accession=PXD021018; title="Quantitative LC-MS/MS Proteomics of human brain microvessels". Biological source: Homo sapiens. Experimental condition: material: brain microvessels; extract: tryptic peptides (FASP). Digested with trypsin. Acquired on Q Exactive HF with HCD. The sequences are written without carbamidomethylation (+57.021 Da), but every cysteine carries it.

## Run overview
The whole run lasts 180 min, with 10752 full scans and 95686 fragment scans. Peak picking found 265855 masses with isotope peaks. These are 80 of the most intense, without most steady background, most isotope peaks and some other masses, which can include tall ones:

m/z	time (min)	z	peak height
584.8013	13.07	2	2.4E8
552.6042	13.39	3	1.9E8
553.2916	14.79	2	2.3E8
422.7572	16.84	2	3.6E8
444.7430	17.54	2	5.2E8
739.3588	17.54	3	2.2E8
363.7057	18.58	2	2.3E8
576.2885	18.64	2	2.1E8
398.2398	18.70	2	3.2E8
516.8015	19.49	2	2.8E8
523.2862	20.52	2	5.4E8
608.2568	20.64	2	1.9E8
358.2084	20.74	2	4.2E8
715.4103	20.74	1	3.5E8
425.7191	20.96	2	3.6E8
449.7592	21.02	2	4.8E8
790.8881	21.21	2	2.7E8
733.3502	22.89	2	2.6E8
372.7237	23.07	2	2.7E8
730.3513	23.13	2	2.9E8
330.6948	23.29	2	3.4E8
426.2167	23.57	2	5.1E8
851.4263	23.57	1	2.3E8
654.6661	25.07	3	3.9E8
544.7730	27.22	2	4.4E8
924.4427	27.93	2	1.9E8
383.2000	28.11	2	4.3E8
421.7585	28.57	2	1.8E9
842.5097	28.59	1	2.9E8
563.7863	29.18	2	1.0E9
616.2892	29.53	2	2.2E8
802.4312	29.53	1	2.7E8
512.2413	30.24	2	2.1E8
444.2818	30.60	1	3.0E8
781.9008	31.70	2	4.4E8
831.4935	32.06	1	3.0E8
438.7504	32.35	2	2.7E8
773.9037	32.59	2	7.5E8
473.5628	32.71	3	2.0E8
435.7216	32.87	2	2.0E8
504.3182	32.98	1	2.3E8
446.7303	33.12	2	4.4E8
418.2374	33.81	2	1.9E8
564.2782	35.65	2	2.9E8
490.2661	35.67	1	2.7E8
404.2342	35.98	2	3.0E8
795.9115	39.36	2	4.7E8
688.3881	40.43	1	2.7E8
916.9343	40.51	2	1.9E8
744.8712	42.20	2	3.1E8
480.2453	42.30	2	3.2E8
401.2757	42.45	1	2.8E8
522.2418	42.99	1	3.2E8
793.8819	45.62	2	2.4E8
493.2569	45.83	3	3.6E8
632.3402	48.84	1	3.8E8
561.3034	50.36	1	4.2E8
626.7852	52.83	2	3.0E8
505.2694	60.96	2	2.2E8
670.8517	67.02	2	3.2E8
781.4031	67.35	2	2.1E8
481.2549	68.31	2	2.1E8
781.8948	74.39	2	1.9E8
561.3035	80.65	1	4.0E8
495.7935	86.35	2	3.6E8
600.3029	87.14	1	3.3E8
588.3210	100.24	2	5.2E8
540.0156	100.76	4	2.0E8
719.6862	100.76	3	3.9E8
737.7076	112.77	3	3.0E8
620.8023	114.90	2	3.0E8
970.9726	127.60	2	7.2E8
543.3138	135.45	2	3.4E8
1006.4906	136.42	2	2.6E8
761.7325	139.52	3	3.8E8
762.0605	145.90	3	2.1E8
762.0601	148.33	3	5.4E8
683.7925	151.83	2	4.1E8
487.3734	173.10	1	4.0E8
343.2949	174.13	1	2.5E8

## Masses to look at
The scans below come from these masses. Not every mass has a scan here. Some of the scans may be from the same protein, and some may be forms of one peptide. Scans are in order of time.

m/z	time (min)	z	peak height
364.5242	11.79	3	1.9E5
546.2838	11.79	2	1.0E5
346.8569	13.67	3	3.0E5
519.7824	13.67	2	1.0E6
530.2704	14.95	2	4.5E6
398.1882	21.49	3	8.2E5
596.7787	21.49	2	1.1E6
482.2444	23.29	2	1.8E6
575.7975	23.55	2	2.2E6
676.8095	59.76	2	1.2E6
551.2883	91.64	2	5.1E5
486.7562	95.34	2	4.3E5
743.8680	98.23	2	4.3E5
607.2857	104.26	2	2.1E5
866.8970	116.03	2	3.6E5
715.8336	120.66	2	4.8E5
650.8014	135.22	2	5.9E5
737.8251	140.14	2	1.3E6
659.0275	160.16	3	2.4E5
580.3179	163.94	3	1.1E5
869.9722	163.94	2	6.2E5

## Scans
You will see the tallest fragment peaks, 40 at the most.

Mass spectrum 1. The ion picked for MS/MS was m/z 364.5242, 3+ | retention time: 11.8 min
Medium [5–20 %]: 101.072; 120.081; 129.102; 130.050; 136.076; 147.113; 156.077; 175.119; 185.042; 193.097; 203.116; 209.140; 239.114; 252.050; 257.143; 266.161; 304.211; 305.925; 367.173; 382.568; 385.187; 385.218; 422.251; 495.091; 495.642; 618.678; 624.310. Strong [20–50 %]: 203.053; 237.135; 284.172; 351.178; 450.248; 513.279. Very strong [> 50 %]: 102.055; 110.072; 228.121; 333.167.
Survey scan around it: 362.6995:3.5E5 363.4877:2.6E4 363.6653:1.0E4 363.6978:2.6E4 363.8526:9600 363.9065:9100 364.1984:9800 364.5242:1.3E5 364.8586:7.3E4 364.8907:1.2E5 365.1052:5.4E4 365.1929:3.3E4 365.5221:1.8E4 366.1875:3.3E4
Annotation:
102.055  E immonium
110.072  H immonium
129.102  y1-H2O
147.113  y1
209.140  a2
237.135  b2
239.114  internal TH
257.143  y5(2+)
266.161  y2-H2O
284.172  y2
333.167  b3-H2O
351.178  b3
367.173  internal GATH
385.218  y3
422.251  a4
450.248  b4
513.279  y5
624.310  y6-H2O
Top candidate: HVNVEGATHK
ID confidence: very high, 99%

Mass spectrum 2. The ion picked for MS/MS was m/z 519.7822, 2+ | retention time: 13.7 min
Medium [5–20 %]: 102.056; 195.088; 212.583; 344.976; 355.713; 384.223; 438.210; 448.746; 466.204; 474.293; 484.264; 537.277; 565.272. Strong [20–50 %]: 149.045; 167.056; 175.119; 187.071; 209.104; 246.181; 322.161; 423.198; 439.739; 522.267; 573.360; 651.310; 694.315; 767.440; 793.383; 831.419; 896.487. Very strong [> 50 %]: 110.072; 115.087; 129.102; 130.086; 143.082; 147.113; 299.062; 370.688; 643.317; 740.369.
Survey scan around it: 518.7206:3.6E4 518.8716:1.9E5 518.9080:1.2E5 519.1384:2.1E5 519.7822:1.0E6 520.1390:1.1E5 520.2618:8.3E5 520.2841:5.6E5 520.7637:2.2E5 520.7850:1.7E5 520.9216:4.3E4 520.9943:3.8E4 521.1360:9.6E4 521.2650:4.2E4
Annotation:
102.056  E immonium
110.072  H immonium
115.087  a2
129.102  y1-H2O
130.086  y1-NH3
143.082  b2
147.113  y1
187.071  internal EG
195.088  internal GH
246.181  y2
355.713  y6(2+)
384.223  y7(2+)
423.198  internal EGHV
438.210  a5
439.739  y8-H2O(2+)
448.746  y8(2+)
466.204  b5
474.293  y4
484.264  y9(2+)
537.277  a6
565.272  b6
573.360  y5
694.315  b7
767.440  y7
793.383  b8
896.487  y8
Top candidate: AAEGHVEVVK
ID confidence: very high, 99%

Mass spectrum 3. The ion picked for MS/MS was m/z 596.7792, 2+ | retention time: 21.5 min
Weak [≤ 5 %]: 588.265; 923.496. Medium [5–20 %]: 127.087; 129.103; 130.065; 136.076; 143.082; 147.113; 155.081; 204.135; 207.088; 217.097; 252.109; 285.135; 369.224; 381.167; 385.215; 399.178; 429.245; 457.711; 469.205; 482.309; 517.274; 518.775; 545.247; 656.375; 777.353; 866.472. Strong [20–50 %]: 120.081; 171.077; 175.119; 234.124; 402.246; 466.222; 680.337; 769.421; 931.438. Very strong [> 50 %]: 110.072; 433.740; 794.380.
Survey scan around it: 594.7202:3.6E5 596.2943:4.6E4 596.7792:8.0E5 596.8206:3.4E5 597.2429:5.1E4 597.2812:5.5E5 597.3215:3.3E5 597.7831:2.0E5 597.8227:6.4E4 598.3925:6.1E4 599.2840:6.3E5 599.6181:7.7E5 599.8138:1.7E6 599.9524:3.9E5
Annotation:
110.072  H immonium
120.081  F immonium
136.076  Y immonium
175.119  y1
234.124  a2
252.109  internal HN
285.135  internal FH
381.167  b3-H2O
385.215  y3-NH3
399.178  b3
402.246  y3
457.711  y7-NH3(2+)
466.222  y7(2+)
517.274  y4
588.265  parent-NH3(2+)
680.337  y5
777.353  y6-NH3
794.380  y6
931.438  y7
Top candidate: NFHNYDNLR
ID confidence: very high, 99%

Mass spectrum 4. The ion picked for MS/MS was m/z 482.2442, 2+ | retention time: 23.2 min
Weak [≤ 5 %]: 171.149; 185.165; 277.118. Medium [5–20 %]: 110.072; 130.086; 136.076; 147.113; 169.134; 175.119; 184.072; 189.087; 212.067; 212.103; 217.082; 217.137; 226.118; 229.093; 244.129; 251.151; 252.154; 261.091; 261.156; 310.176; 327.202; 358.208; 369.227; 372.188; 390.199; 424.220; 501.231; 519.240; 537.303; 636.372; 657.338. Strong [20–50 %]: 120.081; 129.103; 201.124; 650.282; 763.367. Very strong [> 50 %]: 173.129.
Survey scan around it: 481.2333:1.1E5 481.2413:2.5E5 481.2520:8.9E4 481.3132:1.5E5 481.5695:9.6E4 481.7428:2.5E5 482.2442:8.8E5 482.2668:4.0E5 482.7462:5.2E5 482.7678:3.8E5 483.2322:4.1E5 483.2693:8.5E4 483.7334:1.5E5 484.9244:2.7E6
Annotation:
129.103  y1-H2O
130.086  y1-NH3
147.113  y1
173.129  a2
201.124  b2
244.129  y2-NH3
261.091  internal ME
261.156  y2
372.188  y3-H2O
390.199  y3
501.231  y4-H2O
519.240  y4
650.282  y5
763.367  y6
Top candidate: SLIMEENK
ID confidence: very high, 99%

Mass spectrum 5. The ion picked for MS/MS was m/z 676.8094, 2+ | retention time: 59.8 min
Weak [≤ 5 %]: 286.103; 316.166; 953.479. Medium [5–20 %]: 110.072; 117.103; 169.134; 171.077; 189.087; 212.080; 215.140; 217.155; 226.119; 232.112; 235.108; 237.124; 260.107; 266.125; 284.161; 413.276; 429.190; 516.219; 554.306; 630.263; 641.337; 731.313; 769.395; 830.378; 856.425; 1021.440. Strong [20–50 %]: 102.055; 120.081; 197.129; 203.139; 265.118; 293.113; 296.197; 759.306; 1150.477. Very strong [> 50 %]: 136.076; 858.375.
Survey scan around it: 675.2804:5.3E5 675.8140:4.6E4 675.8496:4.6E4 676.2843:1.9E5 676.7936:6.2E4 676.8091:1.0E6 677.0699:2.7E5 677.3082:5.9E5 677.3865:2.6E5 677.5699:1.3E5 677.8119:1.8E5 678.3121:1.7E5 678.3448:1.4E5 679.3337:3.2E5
Annotation:
102.055  E immonium
110.072  H immonium
136.076  Y immonium
203.139  y2
265.118  internal YE-CO
266.125  b3
293.113  internal YE
429.190  b4
516.219  b5
630.263  b6
731.313  a7
759.306  b7
830.378  a8
858.375  b8
1021.440  b9
1150.477  b10
Top candidate: GAHYSNEVYELA
ID confidence: very high, 99%

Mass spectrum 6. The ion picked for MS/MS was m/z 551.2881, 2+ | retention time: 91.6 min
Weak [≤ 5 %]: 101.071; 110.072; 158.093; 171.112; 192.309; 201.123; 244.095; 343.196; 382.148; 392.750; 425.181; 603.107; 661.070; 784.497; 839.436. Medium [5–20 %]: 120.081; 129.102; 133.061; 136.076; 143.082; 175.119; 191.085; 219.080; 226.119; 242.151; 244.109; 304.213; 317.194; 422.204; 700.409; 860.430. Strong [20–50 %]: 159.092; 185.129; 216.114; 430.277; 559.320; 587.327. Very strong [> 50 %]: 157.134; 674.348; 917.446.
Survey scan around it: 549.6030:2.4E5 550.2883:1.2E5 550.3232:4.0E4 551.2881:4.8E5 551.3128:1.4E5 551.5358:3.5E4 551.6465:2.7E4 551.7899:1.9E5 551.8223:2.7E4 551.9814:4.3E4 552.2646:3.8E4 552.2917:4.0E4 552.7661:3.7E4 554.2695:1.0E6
Annotation:
143.082  internal AA
157.134  a2
158.093  y1-NH3
159.092  W immonium
171.112  internal LG
175.119  y1
185.129  b2
216.114  internal GW-CO
242.151  b3
244.109  internal GW
317.194  y3
422.204  y7-NH3(2+)
430.277  y4
559.320  y5
674.348  y6
860.430  y7
917.446  y8
Top candidate: ALGWDELAAR
ID confidence: very high, 99%

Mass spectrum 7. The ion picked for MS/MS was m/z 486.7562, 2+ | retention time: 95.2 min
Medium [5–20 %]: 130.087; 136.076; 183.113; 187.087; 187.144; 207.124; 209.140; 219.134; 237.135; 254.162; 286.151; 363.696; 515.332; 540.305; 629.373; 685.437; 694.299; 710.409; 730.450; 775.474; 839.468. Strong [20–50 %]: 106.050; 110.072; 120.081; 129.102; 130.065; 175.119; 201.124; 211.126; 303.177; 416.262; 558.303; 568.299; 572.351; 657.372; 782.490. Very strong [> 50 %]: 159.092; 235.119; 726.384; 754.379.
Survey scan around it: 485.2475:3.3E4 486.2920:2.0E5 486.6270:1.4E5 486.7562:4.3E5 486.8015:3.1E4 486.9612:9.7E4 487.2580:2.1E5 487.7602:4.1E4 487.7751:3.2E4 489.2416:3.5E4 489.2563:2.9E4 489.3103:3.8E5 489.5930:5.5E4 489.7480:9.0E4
Annotation:
106.050  y1
159.092  W immonium
201.124  y2-H2O
219.134  y2
237.135  b2-NH3
254.162  b2
540.305  a5
568.299  b5
726.384  a6
754.379  b6
Top candidate: RPWGAWLS
ID confidence: high, 95%

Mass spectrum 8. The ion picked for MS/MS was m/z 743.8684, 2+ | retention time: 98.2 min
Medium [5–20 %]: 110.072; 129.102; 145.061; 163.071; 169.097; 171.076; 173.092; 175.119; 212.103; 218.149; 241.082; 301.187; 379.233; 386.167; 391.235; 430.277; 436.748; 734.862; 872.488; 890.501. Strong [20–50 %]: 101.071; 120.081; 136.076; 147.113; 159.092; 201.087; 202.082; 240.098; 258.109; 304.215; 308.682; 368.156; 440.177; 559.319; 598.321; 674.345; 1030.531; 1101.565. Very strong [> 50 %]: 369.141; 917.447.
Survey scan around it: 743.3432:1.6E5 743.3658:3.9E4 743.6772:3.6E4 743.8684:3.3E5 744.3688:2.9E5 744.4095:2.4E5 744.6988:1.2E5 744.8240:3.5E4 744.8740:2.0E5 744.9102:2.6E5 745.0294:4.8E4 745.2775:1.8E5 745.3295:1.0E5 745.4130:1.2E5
Against scan 6, this peptide measures about 385.16 Da heavier. Recurring here: that scan's y1, y4, y5, y6 and y8.
Annotation:
101.071  a1
159.092  W immonium
175.119  y1
240.098  b2-H2O
241.082  b2-NH3
258.109  b2
368.156  b3-H2O
369.141  b3-NH3
386.167  b3
430.277  y4
440.177  b4-NH3
559.319  y5
674.345  y6
734.862  parent-H2O(2+)
917.447  y8
1030.531  y9
1101.565  y10
Top candidate: QEQALGWDELAAR
ID confidence: very high, 99%

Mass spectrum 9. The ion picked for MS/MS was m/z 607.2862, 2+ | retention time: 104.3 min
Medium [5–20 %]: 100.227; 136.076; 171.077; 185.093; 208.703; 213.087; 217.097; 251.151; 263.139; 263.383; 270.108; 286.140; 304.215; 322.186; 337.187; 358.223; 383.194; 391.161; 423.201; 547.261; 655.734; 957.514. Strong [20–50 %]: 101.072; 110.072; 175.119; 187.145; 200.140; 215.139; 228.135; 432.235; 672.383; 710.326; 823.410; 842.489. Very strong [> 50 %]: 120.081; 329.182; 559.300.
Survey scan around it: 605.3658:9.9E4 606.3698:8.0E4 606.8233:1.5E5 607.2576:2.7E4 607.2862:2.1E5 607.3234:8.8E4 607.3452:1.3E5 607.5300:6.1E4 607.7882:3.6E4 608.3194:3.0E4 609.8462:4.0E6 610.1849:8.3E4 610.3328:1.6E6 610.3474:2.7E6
Annotation:
101.072  Q immonium
120.081  F immonium
136.076  Y immonium
175.119  y1
391.161  b3
432.235  y3
547.261  y4
710.326  y5
823.410  y6
Top candidate: FDQLYDAWR
ID confidence: very high, 99%

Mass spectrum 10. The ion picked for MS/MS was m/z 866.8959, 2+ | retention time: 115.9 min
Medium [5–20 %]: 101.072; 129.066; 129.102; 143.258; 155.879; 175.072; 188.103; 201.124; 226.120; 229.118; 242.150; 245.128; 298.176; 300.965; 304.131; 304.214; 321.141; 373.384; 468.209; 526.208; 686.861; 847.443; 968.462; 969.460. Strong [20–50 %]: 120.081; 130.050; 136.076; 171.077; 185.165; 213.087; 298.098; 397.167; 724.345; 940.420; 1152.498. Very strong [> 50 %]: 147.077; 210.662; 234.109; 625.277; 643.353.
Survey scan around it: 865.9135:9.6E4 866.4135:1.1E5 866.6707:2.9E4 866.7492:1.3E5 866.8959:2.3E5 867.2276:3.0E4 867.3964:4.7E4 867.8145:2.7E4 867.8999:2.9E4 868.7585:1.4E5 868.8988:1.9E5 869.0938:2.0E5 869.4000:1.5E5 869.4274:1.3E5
Annotation:
101.072  Q immonium
120.081  F immonium
129.066  y1-H2O
130.050  y1-NH3
147.077  y1
175.072  internal SS
201.124  internal VE-CO
213.087  internal PD
229.118  internal VE
234.109  y2
298.098  b2
321.141  y3
397.167  b3
468.209  y4
526.208  b4
625.277  b5
724.345  b6
940.420  b8
1152.498  b10
Top candidate: CHVEVVDTPDIFSSQ
ID confidence: very high, 99%

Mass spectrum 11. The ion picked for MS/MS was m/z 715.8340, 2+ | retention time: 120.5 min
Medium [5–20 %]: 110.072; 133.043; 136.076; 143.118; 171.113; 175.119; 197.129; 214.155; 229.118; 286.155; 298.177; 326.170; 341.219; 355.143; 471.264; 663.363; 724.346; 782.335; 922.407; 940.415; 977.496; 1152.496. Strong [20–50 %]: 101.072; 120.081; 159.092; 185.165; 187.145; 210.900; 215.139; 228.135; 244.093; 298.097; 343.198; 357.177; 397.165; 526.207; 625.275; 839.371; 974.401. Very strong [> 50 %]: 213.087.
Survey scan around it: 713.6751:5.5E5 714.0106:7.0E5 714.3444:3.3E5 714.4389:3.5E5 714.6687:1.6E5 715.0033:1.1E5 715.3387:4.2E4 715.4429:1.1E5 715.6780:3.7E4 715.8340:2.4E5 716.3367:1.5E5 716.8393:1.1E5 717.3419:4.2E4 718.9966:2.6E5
Relative to scan 10, this peptide measures about 302.12 Da lighter. Shared peaks include that scan's b2, b3, b4, b5, b6, b8 and b10.
Annotation:
110.072  H immonium
120.081  F immonium
133.043  a1
298.097  b2
326.170  internal PDI
397.165  b3
526.207  b4
625.275  b5
724.346  b6
839.371  b7
922.407  b8-H2O
940.415  b8
1152.496  b10
Top candidate: CHVEVVDTPDIF
ID confidence: very high, 99%

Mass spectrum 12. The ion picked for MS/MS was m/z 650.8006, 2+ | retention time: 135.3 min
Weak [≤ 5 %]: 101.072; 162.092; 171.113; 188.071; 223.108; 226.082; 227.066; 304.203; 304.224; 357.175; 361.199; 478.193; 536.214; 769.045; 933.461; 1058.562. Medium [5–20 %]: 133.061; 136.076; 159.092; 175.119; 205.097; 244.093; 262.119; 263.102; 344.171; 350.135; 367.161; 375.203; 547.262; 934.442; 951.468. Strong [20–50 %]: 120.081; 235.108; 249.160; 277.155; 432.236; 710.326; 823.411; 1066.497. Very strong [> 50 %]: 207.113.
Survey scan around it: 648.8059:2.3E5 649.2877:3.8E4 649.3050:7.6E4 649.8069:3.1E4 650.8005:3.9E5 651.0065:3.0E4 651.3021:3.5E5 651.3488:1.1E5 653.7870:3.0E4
Compared with scan 9, the neutral mass is about 87.03 Da heavier. The peaks in common include scan 9's y1, y3, y4, y5 and y6. Moved by the same mass: that scan's b3 to 478.193 (b4 here).
Annotation:
101.072  Q immonium
120.081  F immonium
136.076  Y immonium
159.092  W immonium
175.119  y1
207.113  a2
235.108  b2
244.093  internal DQ
249.160  internal LY-CO
263.102  internal FD
277.155  internal LY
344.171  y2-NH3
350.135  b3
357.175  internal DQL
361.199  y2
432.236  y3
478.193  b4
536.214  internal YDAW
547.262  y4
710.326  y5
823.411  y6
933.461  y7-H2O
934.442  y7-NH3
951.468  y7
1066.497  y8
Top candidate: SFDQLYDAWR
ID confidence: very high, 99%

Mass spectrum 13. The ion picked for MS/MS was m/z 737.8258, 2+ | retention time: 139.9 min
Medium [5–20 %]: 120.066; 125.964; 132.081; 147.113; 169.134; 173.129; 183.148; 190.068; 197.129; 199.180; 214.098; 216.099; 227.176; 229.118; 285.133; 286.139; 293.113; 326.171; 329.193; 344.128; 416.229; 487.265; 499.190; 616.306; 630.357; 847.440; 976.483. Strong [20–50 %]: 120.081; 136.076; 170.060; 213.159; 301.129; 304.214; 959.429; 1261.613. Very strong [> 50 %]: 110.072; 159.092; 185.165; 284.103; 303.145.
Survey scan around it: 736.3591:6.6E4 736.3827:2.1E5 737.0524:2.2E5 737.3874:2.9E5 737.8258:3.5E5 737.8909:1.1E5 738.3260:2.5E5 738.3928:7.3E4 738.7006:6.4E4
Annotation:
110.072  H immonium
120.081  F immonium
159.092  W immonium
216.099  internal NT
284.103  b2-NH3
285.133  y2-H2O
301.129  b2
303.145  y2
344.128  internal PMD
416.229  y3
487.265  y4
499.190  b4-NH3
616.306  y5
959.429  y8
Top candidate: WNNTPMDEALHF
ID confidence: very high, 99%

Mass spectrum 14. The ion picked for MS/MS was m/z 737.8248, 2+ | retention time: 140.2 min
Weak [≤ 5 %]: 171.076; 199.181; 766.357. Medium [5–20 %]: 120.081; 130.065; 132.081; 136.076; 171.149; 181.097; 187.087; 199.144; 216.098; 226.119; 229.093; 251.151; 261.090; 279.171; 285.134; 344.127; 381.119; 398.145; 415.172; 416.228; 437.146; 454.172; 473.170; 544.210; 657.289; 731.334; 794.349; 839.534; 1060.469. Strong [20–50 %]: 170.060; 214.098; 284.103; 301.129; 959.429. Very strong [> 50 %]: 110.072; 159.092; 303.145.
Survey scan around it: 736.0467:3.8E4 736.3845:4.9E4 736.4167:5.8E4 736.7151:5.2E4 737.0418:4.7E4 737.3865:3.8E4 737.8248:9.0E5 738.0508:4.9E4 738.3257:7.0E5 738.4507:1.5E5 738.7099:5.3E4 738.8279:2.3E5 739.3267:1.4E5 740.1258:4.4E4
Same precursor as scan 13 and at about the same time. The peaks in common include that scan's b2, y2, y3 and y8.
Annotation:
110.072  H immonium
120.081  F immonium
159.092  W immonium
216.098  internal NT
229.093  internal NN
251.151  internal LH
284.103  b2-NH3
285.134  y2-H2O
301.129  b2
303.145  y2
344.127  internal PMD
398.145  b3-NH3
415.172  b3
416.228  y3
473.170  internal PMDE
544.210  internal PMDEA
657.289  internal PMDEAL
731.334  y6
959.429  y8
1060.469  y9
Top candidate: WNNTPMDEALHF
ID confidence: very high, 99%

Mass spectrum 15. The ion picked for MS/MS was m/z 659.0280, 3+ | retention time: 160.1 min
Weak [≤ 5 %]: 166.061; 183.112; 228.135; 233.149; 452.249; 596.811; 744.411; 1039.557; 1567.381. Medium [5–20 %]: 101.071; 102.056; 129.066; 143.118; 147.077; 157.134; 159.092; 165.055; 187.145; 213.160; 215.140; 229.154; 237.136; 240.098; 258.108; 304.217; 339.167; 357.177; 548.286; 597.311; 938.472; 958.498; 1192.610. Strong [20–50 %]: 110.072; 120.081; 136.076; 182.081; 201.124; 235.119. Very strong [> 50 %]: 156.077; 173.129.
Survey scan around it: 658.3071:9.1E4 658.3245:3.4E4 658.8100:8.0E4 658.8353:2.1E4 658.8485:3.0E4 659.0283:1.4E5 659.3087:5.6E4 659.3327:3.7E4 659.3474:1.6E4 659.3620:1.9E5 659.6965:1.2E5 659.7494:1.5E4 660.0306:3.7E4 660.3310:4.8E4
Annotation:
101.071  Q immonium
102.056  E immonium
110.072  H immonium
120.081  F immonium
156.077  y1
173.129  a2
183.112  b2-H2O
201.124  b2
213.160  internal VL
228.135  internal QV
235.119  internal PH
237.136  y2-H2O
240.098  internal EQ-H2O
258.108  internal EQ
339.167  internal EQV-H2O
357.177  internal EQV
548.286  y9(2+)
596.811  y10(2+)
744.411  y6
958.498  y8
1192.610  y10
Top candidate: SLEQVLLPHVDTFLQVH
ID confidence: high, 90%

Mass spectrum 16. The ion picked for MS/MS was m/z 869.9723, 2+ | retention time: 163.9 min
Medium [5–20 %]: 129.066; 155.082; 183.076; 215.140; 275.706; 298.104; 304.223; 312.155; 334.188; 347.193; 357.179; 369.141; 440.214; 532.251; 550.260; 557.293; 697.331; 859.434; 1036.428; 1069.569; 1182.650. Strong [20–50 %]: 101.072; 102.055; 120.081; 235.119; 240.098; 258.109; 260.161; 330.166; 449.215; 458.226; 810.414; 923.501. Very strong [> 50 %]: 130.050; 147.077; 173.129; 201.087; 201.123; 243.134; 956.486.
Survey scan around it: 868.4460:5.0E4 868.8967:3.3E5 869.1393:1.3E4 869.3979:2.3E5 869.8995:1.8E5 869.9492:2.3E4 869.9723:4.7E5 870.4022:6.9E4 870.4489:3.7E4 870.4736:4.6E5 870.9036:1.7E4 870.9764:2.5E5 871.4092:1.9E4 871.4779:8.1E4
Annotation:
101.072  Q immonium
102.055  E immonium
120.081  F immonium
129.066  y1-H2O
130.050  y1-NH3
147.077  y1
173.129  a2
201.123  b2
235.119  internal PH
240.098  internal EQ-H2O
243.134  y2-NH3
258.109  internal EQ
260.161  y2
312.155  b3-H2O
330.166  b3
334.188  internal PHV
357.179  internal EQV
440.214  b4-H2O
449.215  internal PHVD
458.226  b4
550.260  internal PHVDT
557.293  b5
697.331  internal PHVDTF
859.434  y7
956.486  y8
1069.569  y9
1182.650  y10
Top candidate: SLEQVLLPHVDTFLQ
ID confidence: very high, 99%

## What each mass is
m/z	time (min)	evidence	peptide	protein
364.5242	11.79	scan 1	HVNVEGATHK	SNX27
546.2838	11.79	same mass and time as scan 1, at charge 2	HVNVEGATHK	SNX27
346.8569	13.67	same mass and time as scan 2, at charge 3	AAEGHVEVVK	GLS
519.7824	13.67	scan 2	AAEGHVEVVK	GLS
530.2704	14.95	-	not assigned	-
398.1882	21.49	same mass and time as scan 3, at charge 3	NFHNYDNLR	GLS (or a close relative)
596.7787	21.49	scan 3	NFHNYDNLR	GLS (or a close relative)
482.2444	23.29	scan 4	SLIMEENK	MMRN2
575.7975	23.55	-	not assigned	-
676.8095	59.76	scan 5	GAHYSNEVYELA	GIMAP1
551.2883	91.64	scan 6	ALGWDELAAR	MMRN2
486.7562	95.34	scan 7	RPWGAWLS	GIMAP1
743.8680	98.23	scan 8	QEQALGWDELAAR	MMRN2
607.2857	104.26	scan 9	FDQLYDAWR	HAPLN1
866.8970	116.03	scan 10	CHVEVVDTPDIFSSQ	GIMAP1
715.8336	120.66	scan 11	CHVEVVDTPDIF	GIMAP1
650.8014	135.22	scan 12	SFDQLYDAWR	HAPLN1
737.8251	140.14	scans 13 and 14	WNNTPMDEALHF	GLS
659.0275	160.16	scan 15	SLEQVLLPHVDTFLQVH	MMRN2
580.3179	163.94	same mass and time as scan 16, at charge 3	SLEQVLLPHVDTFLQ	MMRN2
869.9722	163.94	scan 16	SLEQVLLPHVDTFLQ	MMRN2

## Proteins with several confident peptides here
- Scans 2, 3, 13 and 14: 3 peptides of Glutaminase kidney isoform, mitochondrial (GLS, O94925). These scans cover residues 526-534, 594-603 and 619-630 of its 669 residues. 1 of the peptides could also come from a close relative.
- Scans 4, 6, 8, 15 and 16: 5 peptides of Multimerin-2 (MMRN2, Q9H8L6). These scans cover residues 224-240, 454-461 and 649-661 of its 949 residues.
- Scans 5, 7, 10 and 11: 4 peptides of GTPase IMAP family member 1 (GIMAP1, Q8WWP7). These scans cover residues 76-90, 217-228 and 254-261 of its 306 residues.
- Scans 9 and 12: 2 peptides of Hyaluronan and proteoglycan link protein 1 (HAPLN1, P10915). These scans cover residues 190-199 of its 354 residues.